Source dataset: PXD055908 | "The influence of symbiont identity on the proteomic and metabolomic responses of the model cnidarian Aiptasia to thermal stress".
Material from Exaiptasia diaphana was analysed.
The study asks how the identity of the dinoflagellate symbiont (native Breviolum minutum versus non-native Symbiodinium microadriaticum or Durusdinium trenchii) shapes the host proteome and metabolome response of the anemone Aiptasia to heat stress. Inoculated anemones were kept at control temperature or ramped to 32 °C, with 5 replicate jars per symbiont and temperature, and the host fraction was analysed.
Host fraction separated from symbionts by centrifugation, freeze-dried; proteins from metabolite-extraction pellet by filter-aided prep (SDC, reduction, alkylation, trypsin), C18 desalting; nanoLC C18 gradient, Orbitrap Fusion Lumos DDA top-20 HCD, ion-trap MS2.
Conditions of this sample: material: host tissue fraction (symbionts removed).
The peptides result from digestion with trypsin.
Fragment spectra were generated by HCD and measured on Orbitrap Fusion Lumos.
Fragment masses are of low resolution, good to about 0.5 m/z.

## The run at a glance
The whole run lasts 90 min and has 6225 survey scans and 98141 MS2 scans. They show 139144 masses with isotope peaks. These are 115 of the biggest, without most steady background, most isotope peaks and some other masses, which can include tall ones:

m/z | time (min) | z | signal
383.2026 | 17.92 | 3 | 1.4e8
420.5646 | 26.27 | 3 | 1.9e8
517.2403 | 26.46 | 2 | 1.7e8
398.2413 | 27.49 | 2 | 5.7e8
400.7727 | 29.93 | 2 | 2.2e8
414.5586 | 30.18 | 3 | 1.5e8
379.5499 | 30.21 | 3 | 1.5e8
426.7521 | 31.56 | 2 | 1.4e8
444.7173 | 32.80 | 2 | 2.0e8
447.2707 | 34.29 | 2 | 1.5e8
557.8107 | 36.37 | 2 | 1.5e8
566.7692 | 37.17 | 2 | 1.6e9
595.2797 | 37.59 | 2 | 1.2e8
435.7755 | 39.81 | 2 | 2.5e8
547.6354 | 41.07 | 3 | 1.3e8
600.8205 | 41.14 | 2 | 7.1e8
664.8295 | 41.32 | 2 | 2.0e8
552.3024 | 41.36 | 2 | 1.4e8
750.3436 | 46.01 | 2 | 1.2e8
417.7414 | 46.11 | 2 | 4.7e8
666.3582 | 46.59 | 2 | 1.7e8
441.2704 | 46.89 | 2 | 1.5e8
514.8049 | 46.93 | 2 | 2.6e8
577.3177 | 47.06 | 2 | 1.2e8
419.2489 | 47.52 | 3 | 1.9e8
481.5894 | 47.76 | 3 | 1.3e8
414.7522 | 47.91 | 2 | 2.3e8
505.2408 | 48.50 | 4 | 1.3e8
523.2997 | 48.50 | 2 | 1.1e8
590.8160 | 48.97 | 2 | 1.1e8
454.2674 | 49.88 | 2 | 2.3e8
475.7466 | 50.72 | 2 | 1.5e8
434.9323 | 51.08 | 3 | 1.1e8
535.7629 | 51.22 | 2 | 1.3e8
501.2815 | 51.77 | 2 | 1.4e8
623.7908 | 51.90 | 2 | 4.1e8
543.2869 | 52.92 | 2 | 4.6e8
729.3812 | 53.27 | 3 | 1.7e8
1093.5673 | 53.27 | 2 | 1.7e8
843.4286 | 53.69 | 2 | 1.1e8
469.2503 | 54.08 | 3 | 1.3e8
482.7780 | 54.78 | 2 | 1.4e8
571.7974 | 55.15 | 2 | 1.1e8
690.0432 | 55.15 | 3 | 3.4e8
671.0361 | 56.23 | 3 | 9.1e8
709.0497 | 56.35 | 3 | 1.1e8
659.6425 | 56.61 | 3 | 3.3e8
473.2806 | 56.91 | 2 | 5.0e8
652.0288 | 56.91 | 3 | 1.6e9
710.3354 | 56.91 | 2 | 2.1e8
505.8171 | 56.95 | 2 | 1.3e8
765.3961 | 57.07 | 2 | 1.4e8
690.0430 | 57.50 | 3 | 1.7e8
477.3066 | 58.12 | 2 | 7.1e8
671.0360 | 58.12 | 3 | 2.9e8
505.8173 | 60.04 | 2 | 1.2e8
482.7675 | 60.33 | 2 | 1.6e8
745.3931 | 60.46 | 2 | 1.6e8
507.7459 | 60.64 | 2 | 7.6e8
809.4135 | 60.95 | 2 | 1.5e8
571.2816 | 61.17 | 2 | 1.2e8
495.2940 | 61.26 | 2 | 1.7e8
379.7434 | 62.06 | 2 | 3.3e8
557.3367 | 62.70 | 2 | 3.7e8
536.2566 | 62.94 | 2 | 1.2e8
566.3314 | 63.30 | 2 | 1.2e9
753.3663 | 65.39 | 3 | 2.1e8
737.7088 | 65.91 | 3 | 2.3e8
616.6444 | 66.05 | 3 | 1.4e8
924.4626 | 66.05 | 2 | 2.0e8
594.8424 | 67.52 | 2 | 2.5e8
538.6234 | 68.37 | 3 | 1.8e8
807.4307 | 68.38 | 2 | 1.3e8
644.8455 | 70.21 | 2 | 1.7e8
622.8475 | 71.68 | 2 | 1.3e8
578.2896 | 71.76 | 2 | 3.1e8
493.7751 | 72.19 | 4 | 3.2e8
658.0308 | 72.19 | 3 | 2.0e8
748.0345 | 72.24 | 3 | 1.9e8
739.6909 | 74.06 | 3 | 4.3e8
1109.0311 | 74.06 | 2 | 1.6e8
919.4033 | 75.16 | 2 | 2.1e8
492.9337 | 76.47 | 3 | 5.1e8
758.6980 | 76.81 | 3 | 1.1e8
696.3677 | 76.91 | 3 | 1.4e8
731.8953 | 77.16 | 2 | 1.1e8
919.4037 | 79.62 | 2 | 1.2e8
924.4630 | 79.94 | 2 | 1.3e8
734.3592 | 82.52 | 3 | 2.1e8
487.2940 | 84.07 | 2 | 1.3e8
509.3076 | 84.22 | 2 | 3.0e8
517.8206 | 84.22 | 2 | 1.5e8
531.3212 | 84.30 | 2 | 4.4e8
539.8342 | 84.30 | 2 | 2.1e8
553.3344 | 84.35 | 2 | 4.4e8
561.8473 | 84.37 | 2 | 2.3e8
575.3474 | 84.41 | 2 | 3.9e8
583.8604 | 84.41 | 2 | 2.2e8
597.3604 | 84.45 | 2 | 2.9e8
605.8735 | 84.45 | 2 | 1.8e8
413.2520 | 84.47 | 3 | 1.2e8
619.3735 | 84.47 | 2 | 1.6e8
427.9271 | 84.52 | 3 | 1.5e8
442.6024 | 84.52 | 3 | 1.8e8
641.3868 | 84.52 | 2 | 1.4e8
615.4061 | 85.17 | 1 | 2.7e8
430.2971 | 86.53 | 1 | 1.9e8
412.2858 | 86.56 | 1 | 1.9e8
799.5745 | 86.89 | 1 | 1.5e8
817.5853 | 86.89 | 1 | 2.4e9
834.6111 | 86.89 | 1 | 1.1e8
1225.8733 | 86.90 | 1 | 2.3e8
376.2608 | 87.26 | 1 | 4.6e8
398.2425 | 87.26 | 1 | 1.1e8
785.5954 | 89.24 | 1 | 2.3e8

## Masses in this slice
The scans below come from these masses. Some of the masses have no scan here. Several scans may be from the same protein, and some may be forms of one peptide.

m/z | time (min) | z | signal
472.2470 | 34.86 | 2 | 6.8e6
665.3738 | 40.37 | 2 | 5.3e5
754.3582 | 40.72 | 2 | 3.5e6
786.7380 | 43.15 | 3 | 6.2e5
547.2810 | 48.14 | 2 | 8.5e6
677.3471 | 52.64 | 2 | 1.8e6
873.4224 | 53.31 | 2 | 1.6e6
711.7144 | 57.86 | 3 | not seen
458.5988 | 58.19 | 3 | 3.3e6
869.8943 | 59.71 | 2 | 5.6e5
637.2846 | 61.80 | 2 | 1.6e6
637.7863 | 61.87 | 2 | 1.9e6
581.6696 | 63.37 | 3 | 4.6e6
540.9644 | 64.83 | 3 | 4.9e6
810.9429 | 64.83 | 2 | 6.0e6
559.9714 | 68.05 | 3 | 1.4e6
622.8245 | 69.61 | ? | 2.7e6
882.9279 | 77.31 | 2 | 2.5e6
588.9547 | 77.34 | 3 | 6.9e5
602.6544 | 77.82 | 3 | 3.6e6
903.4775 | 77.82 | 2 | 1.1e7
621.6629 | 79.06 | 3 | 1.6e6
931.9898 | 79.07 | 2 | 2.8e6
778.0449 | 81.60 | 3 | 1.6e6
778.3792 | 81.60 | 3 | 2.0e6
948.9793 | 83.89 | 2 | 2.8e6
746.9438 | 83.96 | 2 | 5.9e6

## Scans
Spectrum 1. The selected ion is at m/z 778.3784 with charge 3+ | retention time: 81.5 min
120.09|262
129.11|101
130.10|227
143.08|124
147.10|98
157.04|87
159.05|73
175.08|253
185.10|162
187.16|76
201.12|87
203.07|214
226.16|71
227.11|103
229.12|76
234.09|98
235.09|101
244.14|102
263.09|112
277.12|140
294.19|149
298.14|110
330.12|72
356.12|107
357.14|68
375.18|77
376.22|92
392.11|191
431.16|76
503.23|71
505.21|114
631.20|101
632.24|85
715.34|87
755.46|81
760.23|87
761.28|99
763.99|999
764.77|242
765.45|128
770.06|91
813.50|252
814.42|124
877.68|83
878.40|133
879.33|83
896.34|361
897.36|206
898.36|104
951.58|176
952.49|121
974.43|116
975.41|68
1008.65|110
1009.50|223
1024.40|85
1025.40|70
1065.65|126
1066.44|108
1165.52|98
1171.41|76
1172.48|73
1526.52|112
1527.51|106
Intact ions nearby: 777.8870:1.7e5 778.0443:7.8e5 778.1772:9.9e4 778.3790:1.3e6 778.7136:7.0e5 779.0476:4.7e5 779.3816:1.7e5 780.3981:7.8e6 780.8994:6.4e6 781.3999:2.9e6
Interpreted peaks:
mz,ion
147.10,y1
294.19,y2
896.34,y7
1024.40,y8
1171.41,y9
715.34,y11^2
1526.52,y12
763.99,y12^2
813.50,y13^2
877.68,y14^2
951.58,y15^2
1065.65,y17^2
203.07,b2
431.16,b4
129.11,y1-H2O
130.10,y1-NH3
277.12,y2-NH3
185.10,b2-H2O
298.14,b3-H2O
175.08,a2
120.09,immonium F
897.36,y7 13C
1025.40,y8 13C
1527.51,y12 13C
Suggested sequence: TTLDFEVPEEFQPGRYEFK at M+1 (99%)

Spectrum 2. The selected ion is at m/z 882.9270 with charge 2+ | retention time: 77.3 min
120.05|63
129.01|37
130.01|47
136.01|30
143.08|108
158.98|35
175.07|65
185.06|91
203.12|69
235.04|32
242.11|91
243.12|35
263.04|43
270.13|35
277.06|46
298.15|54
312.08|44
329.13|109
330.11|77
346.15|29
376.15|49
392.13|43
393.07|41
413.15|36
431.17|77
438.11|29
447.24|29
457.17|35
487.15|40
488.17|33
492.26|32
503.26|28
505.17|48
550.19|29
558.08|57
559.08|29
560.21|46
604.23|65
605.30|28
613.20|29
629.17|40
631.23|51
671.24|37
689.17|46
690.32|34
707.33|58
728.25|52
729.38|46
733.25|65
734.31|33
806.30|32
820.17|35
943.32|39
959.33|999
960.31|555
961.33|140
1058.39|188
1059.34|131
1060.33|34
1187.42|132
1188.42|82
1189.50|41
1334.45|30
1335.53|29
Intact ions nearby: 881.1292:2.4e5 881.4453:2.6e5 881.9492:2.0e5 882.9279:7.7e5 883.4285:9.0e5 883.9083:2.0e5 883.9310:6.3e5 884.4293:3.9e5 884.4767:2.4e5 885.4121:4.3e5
Interpreted peaks:
mz,ion
329.13,y3
457.17,y4
604.23,y5
733.25,y6
959.33,y8
1058.39,y9
1187.42,y10
1334.45,y11
203.12,b2
431.17,b4
707.33,b6
806.30,b7
312.08,y3-NH3
185.06,b2-H2O
298.15,b3-H2O
413.15,b4-H2O
560.21,b5-H2O
689.17,b6-H2O
550.19,a5
120.05,immonium F
605.30,y5 13C
734.31,y6 13C
960.31,y8 13C
1059.34,y9 13C
1188.42,y10 13C
1335.53,y11 13C
Suggested sequence: TTLDFEVPEEFQPGR (99%)

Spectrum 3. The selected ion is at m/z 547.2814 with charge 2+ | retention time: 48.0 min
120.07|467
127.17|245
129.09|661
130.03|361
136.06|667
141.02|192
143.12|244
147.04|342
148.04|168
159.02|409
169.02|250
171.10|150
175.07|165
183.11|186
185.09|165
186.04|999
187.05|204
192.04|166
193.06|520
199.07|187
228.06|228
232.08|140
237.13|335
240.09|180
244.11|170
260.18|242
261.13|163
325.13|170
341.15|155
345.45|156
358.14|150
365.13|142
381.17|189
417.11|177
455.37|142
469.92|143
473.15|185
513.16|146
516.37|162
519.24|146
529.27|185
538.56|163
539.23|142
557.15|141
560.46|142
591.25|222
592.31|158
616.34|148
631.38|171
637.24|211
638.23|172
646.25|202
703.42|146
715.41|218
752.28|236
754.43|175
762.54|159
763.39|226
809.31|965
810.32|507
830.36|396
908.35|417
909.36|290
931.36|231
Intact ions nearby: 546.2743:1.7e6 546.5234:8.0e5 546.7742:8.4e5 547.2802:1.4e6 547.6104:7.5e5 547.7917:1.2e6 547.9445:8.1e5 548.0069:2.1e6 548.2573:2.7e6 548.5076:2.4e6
Interpreted peaks:
mz,ion
147.04,y1
260.18,y2
637.24,y5
752.28,y6
809.31,y7
908.35,y8
186.04,b2
129.09,y1-H2O
519.24,y4-NH3
169.02,b2-NH3
325.13,b4-NH3
120.07,immonium F
810.32,y7 13C
909.36,y8 13C
Suggested sequence: ANVGDTFELK (99%)

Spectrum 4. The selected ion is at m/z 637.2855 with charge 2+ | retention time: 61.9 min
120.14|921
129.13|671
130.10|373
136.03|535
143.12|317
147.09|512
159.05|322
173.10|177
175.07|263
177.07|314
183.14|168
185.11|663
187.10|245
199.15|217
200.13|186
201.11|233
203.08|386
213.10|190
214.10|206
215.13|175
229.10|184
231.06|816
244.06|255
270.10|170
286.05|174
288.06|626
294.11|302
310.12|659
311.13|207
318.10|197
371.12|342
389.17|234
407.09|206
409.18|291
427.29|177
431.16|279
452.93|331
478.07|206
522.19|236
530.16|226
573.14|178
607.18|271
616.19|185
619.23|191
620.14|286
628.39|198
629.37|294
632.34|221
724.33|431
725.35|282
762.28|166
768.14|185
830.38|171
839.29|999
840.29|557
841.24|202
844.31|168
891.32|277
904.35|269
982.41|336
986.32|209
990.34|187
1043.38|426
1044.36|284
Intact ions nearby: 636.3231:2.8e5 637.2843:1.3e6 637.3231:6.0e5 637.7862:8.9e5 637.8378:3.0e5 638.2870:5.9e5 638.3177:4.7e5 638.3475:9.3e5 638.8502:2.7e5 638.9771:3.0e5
Interpreted peaks:
mz,ion
147.09,y1
310.12,y2
409.18,y3
724.33,y6
839.29,y7
986.32,y8
1043.38,y9
231.06,b2
288.06,b3
129.13,y1-H2O
270.10,b3-H2O
203.08,a2
407.09,a4
522.19,y4 or y9^2
619.23,b6-H2O or y5-H2O
628.39,prec-H2O^2
120.14,immonium F
136.03,immonium Y
840.29,y7 13C
1044.36,y9 13C
Suggested sequence: DDGFDSDLVYK (99%)

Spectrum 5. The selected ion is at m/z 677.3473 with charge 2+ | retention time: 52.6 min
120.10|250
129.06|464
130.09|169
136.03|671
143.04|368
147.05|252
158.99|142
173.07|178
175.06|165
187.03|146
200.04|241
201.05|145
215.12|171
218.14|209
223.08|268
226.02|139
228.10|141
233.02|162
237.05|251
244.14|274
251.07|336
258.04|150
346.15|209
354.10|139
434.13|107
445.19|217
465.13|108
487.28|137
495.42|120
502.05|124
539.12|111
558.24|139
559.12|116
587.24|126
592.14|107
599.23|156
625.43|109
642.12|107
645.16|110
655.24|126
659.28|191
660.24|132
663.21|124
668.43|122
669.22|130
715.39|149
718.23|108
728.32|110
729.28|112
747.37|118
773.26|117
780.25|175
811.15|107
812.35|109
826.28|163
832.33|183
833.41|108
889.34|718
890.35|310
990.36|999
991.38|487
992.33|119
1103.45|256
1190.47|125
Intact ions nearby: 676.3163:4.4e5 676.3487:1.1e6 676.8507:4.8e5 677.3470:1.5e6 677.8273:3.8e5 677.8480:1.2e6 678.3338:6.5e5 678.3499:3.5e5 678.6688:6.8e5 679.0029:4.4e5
Interpreted peaks:
mz,ion
147.05,y1
218.14,y2
445.19,y4
558.24,y5
718.23,y6
832.33,y7
889.34,y8
990.36,y9
1103.45,y10
251.07,b2
465.13,b4
129.06,y1-H2O
200.04,y2-H2O
233.02,b2-H2O
346.15,b3-H2O
223.08,a2
1190.47,y11 or b11-NH3
668.43,prec-H2O^2
833.41,y7 13C
890.35,y8 13C
991.38,y9 13C
Suggested sequence: YSITGNC[+57.0215]INIAK (99%)

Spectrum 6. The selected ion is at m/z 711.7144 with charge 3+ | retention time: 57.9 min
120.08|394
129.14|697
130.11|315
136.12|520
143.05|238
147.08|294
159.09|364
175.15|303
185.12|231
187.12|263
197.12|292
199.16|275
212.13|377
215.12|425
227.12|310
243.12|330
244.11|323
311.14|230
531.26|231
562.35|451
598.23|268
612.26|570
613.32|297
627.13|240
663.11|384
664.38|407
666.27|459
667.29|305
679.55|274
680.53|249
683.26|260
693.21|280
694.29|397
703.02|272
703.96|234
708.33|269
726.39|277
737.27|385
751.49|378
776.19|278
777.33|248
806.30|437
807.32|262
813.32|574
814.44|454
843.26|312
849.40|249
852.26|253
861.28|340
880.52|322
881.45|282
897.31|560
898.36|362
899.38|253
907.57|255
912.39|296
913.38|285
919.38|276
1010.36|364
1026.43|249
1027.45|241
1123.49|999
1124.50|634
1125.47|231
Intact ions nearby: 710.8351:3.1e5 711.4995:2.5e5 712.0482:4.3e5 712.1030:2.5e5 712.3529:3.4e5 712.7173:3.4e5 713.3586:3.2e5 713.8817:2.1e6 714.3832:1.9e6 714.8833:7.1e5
Interpreted peaks:
mz,ion
175.15,y1
612.26,y6
726.39,y7
813.32,y8
912.39,y9
1026.43,y10
1123.49,y11
562.35,y11^2
215.12,b2
666.27,b7
737.27,b8
897.31,b9
1010.36,b10
708.33,y7-H2O
187.12,a2
613.32,y6 13C
898.36,b9 13C
1124.50,y11 13C
Suggested sequence: TLHSGAVAC[+57.0215]IPNVSNPVAVAR (99%)

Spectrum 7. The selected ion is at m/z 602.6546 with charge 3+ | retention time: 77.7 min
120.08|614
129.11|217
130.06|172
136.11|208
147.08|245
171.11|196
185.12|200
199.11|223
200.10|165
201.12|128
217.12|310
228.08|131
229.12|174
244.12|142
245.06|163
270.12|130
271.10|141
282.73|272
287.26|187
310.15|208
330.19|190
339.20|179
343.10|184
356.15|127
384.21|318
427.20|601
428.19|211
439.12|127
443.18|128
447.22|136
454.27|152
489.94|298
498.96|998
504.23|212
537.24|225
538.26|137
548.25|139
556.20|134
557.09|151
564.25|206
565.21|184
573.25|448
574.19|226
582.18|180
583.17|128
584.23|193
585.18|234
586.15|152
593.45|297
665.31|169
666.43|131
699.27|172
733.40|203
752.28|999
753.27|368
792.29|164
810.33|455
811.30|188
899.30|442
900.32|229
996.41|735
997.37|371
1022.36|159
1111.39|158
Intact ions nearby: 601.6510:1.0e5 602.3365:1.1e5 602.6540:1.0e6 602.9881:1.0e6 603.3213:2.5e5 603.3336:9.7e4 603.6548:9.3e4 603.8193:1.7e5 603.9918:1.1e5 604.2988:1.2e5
Interpreted peaks:
mz,ion
147.08,y1
310.15,y2
537.24,y4
665.31,y5
752.28,y6
899.30,y7
996.41,y8
498.96,y8^2
1111.39,y9
556.20,y9^2
171.11,b2
270.12,b3
384.21,b4
582.18,b6
810.33,b8
454.27,b9^2
564.25,b6-H2O
356.15,a4
120.08,immonium F
753.27,y6 13C
811.30,b8 13C
900.32,y7 13C
997.37,y8 13C
Suggested sequence: LGVNPTLDPFSQNLYK (99%)

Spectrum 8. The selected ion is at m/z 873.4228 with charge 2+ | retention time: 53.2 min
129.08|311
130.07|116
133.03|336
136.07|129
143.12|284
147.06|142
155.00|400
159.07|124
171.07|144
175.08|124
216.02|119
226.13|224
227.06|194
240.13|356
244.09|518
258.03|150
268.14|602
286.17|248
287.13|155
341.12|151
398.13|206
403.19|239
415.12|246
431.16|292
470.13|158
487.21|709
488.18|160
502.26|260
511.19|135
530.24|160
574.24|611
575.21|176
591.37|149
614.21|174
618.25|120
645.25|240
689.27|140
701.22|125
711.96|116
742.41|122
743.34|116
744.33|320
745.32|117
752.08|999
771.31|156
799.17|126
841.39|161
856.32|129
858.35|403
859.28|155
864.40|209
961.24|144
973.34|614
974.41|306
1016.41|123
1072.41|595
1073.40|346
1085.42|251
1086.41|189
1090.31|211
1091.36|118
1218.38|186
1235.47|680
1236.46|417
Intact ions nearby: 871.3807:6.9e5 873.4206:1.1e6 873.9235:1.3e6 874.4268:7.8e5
Interpreted peaks:
mz,ion
147.06,y1
487.21,y4
574.24,y5
744.33,y7
858.35,y8
973.34,y9
1072.41,y10
1235.47,y11
618.25,y11^2
752.08,y14^2
244.09,b2
341.12,b3
398.13,b4
511.19,b5
129.08,y1-H2O
470.13,y4-NH3
841.39,y8-NH3
216.02,a2
864.40,prec-H2O^2
136.07,immonium Y
488.18,y4 13C
575.21,y5 13C
859.28,y8 13C
974.41,y9 13C
1073.40,y10 13C
1236.46,y11 13C
Suggested sequence: DQPGIYVDNGISPNEK (99%)

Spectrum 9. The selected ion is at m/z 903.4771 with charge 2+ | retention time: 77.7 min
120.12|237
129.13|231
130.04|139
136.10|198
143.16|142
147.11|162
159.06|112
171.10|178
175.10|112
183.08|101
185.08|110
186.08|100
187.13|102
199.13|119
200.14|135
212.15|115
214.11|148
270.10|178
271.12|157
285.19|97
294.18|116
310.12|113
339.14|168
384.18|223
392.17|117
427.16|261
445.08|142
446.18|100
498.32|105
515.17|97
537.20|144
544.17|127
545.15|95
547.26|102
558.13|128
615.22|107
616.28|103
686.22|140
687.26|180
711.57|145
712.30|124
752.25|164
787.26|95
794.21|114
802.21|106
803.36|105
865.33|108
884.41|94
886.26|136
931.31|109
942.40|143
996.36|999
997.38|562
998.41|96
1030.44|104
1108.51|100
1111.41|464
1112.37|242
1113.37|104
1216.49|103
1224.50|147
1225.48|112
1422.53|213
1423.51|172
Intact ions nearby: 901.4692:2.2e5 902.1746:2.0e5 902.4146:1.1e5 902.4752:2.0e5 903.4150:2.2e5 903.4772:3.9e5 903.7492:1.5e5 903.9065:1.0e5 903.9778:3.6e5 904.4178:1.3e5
The same neutral mass as scan 7, at another charge and at about the same time. The peaks in common include scan 7's b3, b4, y1, y2, y4, y6, y8 and y9.
Interpreted peaks:
mz,ion
147.11,y1
310.12,y2
537.20,y4
752.25,y6
996.36,y8
1111.41,y9
1224.50,y10
1422.53,y12
171.10,b2
270.10,b3
384.18,b4
143.16,a2
120.12,immonium F
136.10,immonium Y
997.38,y8 13C
1112.37,y9 13C
1225.48,y10 13C
1423.51,y12 13C
Suggested sequence: LGVNPTLDPFSQNLYK (99%)

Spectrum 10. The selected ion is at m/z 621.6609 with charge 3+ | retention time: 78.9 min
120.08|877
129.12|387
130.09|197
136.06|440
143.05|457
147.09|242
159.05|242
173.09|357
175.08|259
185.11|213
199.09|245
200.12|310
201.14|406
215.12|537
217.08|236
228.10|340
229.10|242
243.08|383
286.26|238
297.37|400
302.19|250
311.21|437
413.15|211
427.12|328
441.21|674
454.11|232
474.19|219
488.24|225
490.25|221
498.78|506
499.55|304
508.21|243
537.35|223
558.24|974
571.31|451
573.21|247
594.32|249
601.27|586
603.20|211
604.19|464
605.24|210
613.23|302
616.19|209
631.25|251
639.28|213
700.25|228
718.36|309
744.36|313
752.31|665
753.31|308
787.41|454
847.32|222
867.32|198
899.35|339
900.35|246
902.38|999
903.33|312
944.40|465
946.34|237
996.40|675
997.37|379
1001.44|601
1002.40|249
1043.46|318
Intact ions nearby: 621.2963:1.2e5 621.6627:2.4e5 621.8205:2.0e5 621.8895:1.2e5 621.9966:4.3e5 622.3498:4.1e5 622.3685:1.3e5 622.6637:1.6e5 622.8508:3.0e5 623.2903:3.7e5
Against scan 7, this peptide measures about 57.02 Da heavier. Recurring here: scan 7's y1, y4, y7, y8 and y8^2. Shifted by that mass: that scan's b2 to 228.10, b4 to 441.21, b6 to 639.28, b8 to 867.32.
Interpreted peaks:
mz,ion
147.09,y1
537.35,y4
899.35,y7
996.40,y8
498.78,y8^2
613.23,y10^2
847.32,y15^2
228.10,b2
441.21,b4
639.28,b6
867.32,b8
143.05,a1
200.12,a2
413.15,a4
752.31,y6 or b7
120.08,immonium F
136.06,immonium Y
900.35,y7 13C
997.37,y8 13C
Suggested sequence: [+57.0215]-LGVNPTLDPFSQNLYK (85%)

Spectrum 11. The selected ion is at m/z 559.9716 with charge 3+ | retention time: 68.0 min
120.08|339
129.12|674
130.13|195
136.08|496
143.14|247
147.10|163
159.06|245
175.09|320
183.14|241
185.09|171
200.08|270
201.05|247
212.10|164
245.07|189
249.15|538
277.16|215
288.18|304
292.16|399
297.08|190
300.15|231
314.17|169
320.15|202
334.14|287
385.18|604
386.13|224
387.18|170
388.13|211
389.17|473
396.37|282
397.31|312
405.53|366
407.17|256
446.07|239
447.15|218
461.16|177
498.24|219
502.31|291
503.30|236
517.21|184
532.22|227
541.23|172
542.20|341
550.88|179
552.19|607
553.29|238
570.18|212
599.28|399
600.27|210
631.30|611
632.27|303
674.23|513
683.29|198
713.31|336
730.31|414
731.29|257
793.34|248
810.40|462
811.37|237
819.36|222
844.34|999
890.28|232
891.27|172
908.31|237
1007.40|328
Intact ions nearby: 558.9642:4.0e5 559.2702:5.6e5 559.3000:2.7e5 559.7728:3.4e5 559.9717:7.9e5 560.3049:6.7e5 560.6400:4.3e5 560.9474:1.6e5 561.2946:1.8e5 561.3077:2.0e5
Interpreted peaks:
mz,ion
175.09,y1
288.18,y2
385.18,y3
498.24,y4
599.28,y5
300.15,y5^2
713.31,y6
810.40,y7
405.53,y7^2
320.15,b2
407.17,b3
570.18,b4
683.29,b5
793.34,y7-NH3
552.19,b4-H2O
129.12,a1
292.16,a2
136.08,immonium Y
386.13,y3 13C
553.29,b4-H2O 13C
600.27,y5 13C
811.37,y7 13C
Suggested sequence: [+57.0215]-VYSYIANPNTIPLR (75%)

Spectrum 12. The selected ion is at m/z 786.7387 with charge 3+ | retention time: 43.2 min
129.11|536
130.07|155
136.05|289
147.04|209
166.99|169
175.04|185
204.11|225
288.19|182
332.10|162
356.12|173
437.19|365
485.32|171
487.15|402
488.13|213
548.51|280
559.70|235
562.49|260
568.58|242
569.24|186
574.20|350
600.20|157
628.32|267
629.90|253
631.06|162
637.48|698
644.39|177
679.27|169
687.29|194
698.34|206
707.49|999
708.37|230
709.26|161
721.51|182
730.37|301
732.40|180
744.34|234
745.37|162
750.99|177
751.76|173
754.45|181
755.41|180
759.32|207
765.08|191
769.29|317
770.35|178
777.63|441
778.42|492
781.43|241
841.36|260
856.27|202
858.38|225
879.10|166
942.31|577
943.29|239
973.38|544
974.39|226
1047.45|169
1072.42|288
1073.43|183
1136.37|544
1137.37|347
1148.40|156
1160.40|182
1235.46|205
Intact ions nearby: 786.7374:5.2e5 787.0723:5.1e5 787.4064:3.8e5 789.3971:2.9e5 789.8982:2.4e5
Against scan 8, this peptide measures about 612.36 Da heavier. Shared peaks include scan 8's y1, y4, y5, y7, y8, y9, y10 and y11. Shifted by that mass: scan 8's b2 to 856.27 (b7 here).
Interpreted peaks:
mz,ion
147.04,y1
487.15,y4
574.20,y5
687.29,y6
744.34,y7
858.38,y8
973.38,y9
1072.42,y10
1235.46,y11
485.32,b4
856.27,b7
562.49,b10^2
750.99,b13^2
841.36,y8-NH3
129.11,b2^2 or y1-H2O
136.05,immonium Y
974.39,y9 13C
1073.43,y10 13C
Suggested sequence: KQDIKDQPGIYVDNGISPNEK (99%)

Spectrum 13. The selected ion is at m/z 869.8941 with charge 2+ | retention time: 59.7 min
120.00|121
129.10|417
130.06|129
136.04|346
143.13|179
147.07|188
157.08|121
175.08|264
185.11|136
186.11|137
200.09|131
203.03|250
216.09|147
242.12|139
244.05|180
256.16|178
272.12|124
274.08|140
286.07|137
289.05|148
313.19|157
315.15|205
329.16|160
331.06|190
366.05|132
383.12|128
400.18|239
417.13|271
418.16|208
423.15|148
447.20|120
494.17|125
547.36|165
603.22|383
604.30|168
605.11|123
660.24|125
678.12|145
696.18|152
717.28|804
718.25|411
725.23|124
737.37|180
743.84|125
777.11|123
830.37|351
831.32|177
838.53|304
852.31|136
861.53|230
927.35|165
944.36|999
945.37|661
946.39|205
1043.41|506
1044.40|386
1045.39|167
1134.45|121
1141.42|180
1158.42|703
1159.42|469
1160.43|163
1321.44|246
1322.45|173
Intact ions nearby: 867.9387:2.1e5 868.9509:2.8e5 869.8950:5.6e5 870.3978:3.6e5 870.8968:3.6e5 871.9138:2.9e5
Interpreted peaks:
mz,ion
175.08,y1
289.05,y2
417.13,y3
603.22,y4
717.28,y5
830.37,y6
944.36,y7
1043.41,y8
1158.42,y9
1321.44,y10
203.03,b2
274.08,b3
331.06,b4
696.18,b7
157.08,y1-H2O
272.12,y2-NH3
927.35,y7-NH3
678.12,b7-H2O
400.18,y3-NH3 or b5-H2O
136.04,immonium Y
604.30,y4 13C
718.25,y5 13C
831.32,y6 13C
945.37,y7 13C
1044.40,y8 13C
1159.42,y9 13C
Suggested sequence: SDAGSYDVNINWQNR (99%)

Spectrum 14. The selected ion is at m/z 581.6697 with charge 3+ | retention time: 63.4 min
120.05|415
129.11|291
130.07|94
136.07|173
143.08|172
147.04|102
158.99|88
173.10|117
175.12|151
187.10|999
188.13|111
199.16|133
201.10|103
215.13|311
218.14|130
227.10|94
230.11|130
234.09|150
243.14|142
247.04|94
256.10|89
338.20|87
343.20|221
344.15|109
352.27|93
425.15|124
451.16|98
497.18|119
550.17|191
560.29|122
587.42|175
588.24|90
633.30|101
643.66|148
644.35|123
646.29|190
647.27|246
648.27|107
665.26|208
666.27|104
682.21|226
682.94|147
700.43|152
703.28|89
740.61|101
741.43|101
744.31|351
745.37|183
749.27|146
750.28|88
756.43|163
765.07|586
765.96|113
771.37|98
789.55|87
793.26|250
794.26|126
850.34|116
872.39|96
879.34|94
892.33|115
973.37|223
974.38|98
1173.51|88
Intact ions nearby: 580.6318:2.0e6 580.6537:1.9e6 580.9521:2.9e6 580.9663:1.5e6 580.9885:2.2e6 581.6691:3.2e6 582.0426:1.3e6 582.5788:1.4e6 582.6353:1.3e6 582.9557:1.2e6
Interpreted peaks:
mz,ion
147.04,y1
218.14,y2
560.29,y5
647.27,y6
744.31,y7
872.39,y8
973.37,y9
1173.51,y11
587.42,y11^2
644.35,y12^2
700.43,y13^2
765.07,y14^2
215.13,b2
129.11,y1-H2O
201.10,y2-NH3
187.10,a2
648.27,y6 13C
745.37,y7 13C
974.38,y9 13C
Suggested sequence: TIELLSITKPSINDAK (99%)

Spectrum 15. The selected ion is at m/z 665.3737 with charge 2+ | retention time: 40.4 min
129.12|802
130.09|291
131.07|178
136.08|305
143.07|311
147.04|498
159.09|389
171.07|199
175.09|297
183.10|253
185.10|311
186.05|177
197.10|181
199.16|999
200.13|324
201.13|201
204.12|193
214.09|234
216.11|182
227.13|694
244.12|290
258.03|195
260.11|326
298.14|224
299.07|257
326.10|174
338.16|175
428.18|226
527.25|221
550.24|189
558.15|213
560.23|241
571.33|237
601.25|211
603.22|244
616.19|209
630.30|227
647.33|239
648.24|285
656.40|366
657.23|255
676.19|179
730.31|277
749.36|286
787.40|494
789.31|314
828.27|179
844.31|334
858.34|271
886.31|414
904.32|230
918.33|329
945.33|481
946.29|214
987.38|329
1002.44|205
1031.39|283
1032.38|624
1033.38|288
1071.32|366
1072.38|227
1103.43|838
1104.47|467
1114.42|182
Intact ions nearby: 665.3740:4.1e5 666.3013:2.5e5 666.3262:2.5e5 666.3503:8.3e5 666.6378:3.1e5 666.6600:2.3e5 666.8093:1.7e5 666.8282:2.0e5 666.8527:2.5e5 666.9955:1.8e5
Interpreted peaks:
mz,ion
147.04,y1
260.11,y2
616.19,y5
730.31,y6
858.34,y7
945.33,y8
1032.38,y9
1103.43,y10
227.13,b2
298.14,b3
199.16,a2
656.40,prec-H2O^2
946.29,y8 13C
1033.38,y9 13C
1104.47,y10 13C
Suggested sequence: LLASSQNE[+57.0215]AVLK (70%)

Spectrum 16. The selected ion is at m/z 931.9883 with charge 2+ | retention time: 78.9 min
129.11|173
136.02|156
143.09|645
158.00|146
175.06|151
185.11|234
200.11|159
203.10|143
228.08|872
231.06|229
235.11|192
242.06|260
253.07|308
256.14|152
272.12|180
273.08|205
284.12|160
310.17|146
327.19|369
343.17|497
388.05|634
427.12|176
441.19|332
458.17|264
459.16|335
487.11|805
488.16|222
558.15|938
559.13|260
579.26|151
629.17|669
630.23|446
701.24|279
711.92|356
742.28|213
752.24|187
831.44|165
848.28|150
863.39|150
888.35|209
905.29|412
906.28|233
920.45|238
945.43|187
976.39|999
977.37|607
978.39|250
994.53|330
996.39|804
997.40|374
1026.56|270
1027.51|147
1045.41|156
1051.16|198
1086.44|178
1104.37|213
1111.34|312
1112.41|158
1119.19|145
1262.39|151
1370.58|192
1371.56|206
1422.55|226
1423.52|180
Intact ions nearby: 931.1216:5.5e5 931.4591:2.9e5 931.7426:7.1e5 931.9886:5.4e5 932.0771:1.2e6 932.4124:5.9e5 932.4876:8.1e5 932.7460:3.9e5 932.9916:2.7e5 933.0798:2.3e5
Interpreted peaks:
mz,ion
310.17,y2
996.39,y8
1111.34,y9
1422.55,y12
711.92,y12^2
228.08,b2
327.19,b3
441.19,b4
129.11,y1-H2O
143.09,a1
200.11,a2
752.24,y6 or b7
136.02,immonium Y
997.40,y8 13C
1112.41,y9 13C
1423.52,y12 13C
Suggested sequence: [+57.0215]-LGVNPTLDPFSQNLYK (40%)

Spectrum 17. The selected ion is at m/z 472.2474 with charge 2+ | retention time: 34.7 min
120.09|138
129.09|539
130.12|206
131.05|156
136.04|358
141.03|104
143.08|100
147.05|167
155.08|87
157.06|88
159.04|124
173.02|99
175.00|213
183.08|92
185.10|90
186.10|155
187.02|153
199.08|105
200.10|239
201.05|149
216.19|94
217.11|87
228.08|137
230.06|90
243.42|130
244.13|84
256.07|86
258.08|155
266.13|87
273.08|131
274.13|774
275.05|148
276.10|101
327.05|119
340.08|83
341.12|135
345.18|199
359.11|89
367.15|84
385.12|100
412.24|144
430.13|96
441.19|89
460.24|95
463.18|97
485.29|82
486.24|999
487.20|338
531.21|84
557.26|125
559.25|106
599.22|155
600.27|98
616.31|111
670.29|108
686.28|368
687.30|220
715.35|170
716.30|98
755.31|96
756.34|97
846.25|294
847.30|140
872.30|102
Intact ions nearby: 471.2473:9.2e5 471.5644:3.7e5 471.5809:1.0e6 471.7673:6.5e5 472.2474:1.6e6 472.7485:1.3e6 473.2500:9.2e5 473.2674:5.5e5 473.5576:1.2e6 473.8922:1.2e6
Interpreted peaks:
mz,ion
175.00,y1
274.13,y2
486.24,y4
599.22,y5
686.28,y6
872.30,y8
129.09,b2
258.08,b3
345.18,b4
670.29,b7
157.06,y1-H2O
256.07,y2-H2O
327.05,b4-H2O
230.06,a3
463.18,prec-H2O^2
487.20,y4 13C
Suggested sequence: AGESLPDVR (99%)

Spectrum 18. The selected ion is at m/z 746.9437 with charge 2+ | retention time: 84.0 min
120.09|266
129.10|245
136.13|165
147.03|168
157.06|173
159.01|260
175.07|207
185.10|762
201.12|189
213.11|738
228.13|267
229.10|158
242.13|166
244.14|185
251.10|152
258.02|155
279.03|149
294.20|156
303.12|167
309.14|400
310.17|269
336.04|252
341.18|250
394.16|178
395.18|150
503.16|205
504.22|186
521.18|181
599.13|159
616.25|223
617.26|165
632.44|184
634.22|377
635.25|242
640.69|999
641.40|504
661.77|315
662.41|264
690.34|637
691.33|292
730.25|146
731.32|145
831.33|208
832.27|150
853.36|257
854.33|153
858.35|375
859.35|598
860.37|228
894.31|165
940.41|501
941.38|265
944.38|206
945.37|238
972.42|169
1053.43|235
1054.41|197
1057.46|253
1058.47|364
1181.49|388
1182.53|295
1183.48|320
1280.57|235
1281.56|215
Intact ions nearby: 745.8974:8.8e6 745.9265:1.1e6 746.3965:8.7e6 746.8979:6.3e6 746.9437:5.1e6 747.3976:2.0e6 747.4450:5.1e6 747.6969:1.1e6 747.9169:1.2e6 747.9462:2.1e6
Interpreted peaks:
mz,ion
147.03,y1
690.34,y6
853.36,y7
940.41,y8
1053.43,y9
1181.49,y11
1280.57,y12
640.69,y12^2
213.11,b2
129.10,y1-H2O
185.10,a2
341.18,a4
294.20,y2 or b3-H2O
120.09,immonium F
136.13,immonium Y
691.33,y6 13C
854.33,y7 13C
941.38,y8 13C
1054.41,y9 13C
1182.53,y11 13C
1281.56,y12 13C
Suggested sequence: IVVGALSYPLSVFK (98%)

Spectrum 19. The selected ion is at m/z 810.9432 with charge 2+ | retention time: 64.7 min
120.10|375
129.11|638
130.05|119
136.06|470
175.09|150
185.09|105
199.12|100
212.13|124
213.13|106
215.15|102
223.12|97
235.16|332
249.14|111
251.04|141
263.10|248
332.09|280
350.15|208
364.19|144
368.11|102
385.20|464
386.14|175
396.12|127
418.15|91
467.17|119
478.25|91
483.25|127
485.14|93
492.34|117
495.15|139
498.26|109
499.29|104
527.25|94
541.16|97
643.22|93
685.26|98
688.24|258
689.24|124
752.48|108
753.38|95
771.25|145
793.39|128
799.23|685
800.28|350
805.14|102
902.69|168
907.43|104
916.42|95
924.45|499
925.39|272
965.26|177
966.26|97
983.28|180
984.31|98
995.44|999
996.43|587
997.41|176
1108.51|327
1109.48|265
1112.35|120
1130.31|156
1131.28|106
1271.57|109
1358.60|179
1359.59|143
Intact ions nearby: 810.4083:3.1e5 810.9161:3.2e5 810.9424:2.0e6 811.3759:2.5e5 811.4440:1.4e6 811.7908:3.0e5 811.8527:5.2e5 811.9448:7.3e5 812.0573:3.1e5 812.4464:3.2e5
Interpreted peaks:
mz,ion
175.09,y1
385.20,y3
498.26,y4
924.45,y8
995.44,y9
1108.51,y10
1271.57,y11
1358.60,y12
263.10,b2
350.15,b3
907.43,y8-NH3
332.09,b3-H2O
495.15,b4-H2O
235.16,a2
485.14,a4
793.39,y7-NH3 or b7-H2O
136.06,immonium Y
925.39,y8 13C
996.43,y9 13C
1109.48,y10 13C
1359.59,y12 13C
Suggested sequence: VYSYIANPNTIPLR (99%)

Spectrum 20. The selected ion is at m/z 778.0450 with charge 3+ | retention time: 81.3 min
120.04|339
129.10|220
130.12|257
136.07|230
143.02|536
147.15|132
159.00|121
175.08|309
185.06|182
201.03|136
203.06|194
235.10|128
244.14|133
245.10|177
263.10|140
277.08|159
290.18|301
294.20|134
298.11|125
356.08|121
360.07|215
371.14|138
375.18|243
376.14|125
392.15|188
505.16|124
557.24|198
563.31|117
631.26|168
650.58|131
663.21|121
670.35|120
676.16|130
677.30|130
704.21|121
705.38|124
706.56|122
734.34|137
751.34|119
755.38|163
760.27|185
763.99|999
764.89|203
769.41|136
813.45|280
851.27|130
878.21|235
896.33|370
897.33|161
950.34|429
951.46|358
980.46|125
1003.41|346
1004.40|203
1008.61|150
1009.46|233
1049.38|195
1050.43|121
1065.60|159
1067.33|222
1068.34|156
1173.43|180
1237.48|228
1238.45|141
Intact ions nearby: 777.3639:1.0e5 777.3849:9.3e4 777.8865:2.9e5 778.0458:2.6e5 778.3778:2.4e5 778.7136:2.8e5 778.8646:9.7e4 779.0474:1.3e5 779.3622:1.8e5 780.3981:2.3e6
Interpreted peaks:
mz,ion
147.15,y1
294.20,y2
896.33,y7
763.99,y12^2
813.45,y13^2
878.21,y14^2
1009.46,y16^2
1065.60,y17^2
203.06,b2
129.10,y1-H2O
130.12,y1-NH3
277.08,y2-NH3
185.06,b2-H2O
298.11,b3-H2O
175.08,a2
120.04,immonium F
136.07,immonium Y
897.33,y7 13C
Suggested sequence: TTLDFEVPEEFQPGRYEFK (99%)

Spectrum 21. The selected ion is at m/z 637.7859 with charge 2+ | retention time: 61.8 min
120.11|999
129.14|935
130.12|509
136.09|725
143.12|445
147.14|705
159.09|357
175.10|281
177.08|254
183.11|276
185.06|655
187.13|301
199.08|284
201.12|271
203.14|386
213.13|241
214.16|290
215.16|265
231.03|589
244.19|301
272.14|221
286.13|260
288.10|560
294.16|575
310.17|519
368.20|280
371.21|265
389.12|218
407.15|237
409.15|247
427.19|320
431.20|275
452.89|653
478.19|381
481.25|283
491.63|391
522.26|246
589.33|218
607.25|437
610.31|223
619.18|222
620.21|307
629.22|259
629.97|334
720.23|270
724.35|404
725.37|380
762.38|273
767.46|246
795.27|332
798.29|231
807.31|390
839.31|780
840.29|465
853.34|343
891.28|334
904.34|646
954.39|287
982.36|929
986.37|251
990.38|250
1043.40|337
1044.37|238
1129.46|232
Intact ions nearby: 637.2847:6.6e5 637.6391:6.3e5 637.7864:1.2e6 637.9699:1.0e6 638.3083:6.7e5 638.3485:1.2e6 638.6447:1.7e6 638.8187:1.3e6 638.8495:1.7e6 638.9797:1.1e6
Interpreted peaks:
mz,ion
147.14,y1
310.17,y2
409.15,y3
724.35,y6
839.31,y7
986.37,y8
1043.40,y9
231.03,b2
288.10,b3
129.14,y1-H2O
213.13,b2-H2O
619.18,b6-H2O
203.14,a2
407.15,a4
522.26,y4 or y9^2
629.22,prec-NH3^2
120.11,immonium F
136.09,immonium Y
840.29,y7 13C
1044.37,y9 13C
Suggested sequence: DDGFDSDLVYK at M+1 (99%)

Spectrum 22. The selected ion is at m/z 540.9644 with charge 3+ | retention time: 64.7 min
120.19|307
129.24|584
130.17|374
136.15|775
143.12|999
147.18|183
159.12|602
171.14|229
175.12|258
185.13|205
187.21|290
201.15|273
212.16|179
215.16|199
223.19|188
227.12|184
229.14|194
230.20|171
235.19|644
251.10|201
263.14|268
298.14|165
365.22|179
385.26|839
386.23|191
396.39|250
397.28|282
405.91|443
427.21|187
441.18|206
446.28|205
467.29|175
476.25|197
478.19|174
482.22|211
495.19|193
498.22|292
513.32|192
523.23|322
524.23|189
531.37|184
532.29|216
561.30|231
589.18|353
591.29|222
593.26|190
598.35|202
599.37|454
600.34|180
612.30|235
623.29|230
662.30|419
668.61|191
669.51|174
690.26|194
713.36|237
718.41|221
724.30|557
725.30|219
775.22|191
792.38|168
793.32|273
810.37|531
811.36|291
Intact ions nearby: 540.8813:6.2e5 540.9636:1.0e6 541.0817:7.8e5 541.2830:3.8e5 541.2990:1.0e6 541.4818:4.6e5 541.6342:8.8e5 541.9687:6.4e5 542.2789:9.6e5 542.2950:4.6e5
The same neutral mass as scan 19, in a different charge state and at about the same time. Shared peaks include that scan's b2, y1 and y3.
Interpreted peaks:
mz,ion
175.12,y1
385.26,y3
599.37,y5
713.36,y6
810.37,y7
405.91,y7^2
263.14,b2
724.30,b13^2
495.19,b4-H2O
235.19,a2
498.22,y4 or y9^2
136.15,immonium Y
386.23,y3 13C
600.34,y5 13C
Suggested sequence: VYSYIANPNTIPLR (99%)

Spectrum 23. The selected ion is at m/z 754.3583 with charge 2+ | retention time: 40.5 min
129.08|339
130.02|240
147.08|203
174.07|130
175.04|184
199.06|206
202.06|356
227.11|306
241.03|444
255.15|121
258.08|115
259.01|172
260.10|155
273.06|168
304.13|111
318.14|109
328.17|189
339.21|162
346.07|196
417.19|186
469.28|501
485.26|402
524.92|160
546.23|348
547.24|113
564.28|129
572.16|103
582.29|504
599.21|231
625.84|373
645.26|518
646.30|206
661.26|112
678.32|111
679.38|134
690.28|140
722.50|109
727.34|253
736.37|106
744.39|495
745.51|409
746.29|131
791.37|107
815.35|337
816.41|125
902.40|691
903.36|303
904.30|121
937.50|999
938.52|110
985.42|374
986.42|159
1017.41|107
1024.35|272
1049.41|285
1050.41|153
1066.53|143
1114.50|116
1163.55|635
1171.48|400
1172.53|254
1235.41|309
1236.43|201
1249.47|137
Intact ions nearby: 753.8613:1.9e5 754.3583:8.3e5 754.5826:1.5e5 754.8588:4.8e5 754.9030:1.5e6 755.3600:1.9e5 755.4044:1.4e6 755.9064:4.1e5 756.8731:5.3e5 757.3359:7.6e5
Interpreted peaks:
mz,ion
175.04,y1
304.13,y2
417.19,y3
546.23,y4
645.26,y5
744.39,y6
815.35,y7
902.40,y8
1049.41,y9
1235.41,y11
202.06,b2
273.06,b3
727.34,y6-NH3
174.07,a2
547.24,y4 13C
646.30,y5 13C
816.41,y7 13C
903.36,y8 13C
1050.41,y9 13C
1236.43,y11 13C
Suggested sequence: NSAGEM[+15.9949]SAVVEIER (99%)

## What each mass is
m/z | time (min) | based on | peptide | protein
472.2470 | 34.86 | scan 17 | AGESLPDVR | Neural cell adhesion molecule 1-like (A0A913XXA0)
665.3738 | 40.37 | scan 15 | LLASSQNE[+57.0215]AVLK (uncertain) | Neural cell adhesion molecule 1-like (A0A913XXA0), if the peptide is right
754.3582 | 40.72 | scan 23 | NSAGEM[+15.9949]SAVVEIER | Neural cell adhesion molecule 1-like (A0A913XXA0)
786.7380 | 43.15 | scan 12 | KQDIKDQPGIYVDNGISPNEK | Neural cell adhesion molecule 1-like (A0A913XXA0)
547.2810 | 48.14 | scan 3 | ANVGDTFELK | Neural cell adhesion molecule 1-like (A0A913XXA0)
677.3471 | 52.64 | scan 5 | YSITGNC[+57.0215]INIAK | Neural cell adhesion molecule 1-like (A0A913XXA0)
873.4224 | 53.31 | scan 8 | DQPGIYVDNGISPNEK | Neural cell adhesion molecule 1-like (A0A913XXA0)
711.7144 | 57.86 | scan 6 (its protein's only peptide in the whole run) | TLHSGAVAC[+57.0215]IPNVSNPVAVAR | Asparaginase (A0A913XMH0) (rests on one peptide)
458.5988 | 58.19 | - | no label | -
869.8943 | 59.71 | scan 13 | SDAGSYDVNINWQNR | Neural cell adhesion molecule 1-like (A0A913XXA0)
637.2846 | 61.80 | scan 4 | DDGFDSDLVYK | Neural cell adhesion molecule 1-like (A0A913XXA0)
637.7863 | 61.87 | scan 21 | DDGFDSDLVYK at M+1 | Neural cell adhesion molecule 1-like (A0A913XXA0)
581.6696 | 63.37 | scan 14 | TIELLSITKPSINDAK | Neural cell adhesion molecule 1-like (A0A913XXA0)
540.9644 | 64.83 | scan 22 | VYSYIANPNTIPLR | Neural cell adhesion molecule 1-like (A0A913XXA0)
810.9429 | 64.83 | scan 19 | VYSYIANPNTIPLR | Neural cell adhesion molecule 1-like (A0A913XXA0)
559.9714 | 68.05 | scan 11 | [+57.0215]-VYSYIANPNTIPLR (uncertain) | Neural cell adhesion molecule 1-like (A0A913XXA0), if the peptide is right
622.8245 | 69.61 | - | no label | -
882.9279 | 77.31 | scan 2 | TTLDFEVPEEFQPGR | Neural cell adhesion molecule 1-like (A0A913XXA0)
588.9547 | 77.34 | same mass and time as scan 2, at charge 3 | TTLDFEVPEEFQPGR | Neural cell adhesion molecule 1-like (A0A913XXA0)
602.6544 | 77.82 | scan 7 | LGVNPTLDPFSQNLYK | Neural cell adhesion molecule 1-like (A0A913XXA0)
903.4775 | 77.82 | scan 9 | LGVNPTLDPFSQNLYK | Neural cell adhesion molecule 1-like (A0A913XXA0)
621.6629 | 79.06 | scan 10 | [+57.0215]-LGVNPTLDPFSQNLYK | Neural cell adhesion molecule 1-like (A0A913XXA0)
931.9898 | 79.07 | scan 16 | [+57.0215]-LGVNPTLDPFSQNLYK (only a guess) | Neural cell adhesion molecule 1-like (A0A913XXA0), if the peptide is right
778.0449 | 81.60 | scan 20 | TTLDFEVPEEFQPGRYEFK | Neural cell adhesion molecule 1-like (A0A913XXA0)
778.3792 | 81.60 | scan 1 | TTLDFEVPEEFQPGRYEFK at M+1 | Neural cell adhesion molecule 1-like (A0A913XXA0)
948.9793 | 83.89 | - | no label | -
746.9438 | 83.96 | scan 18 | IVVGALSYPLSVFK | Neural cell adhesion molecule 1-like (A0A913XXA0)

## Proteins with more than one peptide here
- Scans 1, 2, 3, 4, 5, 7, 8, 9, 10, 12, 13, 14, 17, 18, 19, 20, 21, 22 and 23: 14 peptides of Neural cell adhesion molecule 1-like (A0A913XXA0). These scans cover residues 64-84, 138-151, 183-197, 261-272, 287-326, 388-403, 408-421, 604-614, 636-654 and 661-669 of its 794 residues. Scans 11, 15 and 16 may belong here too.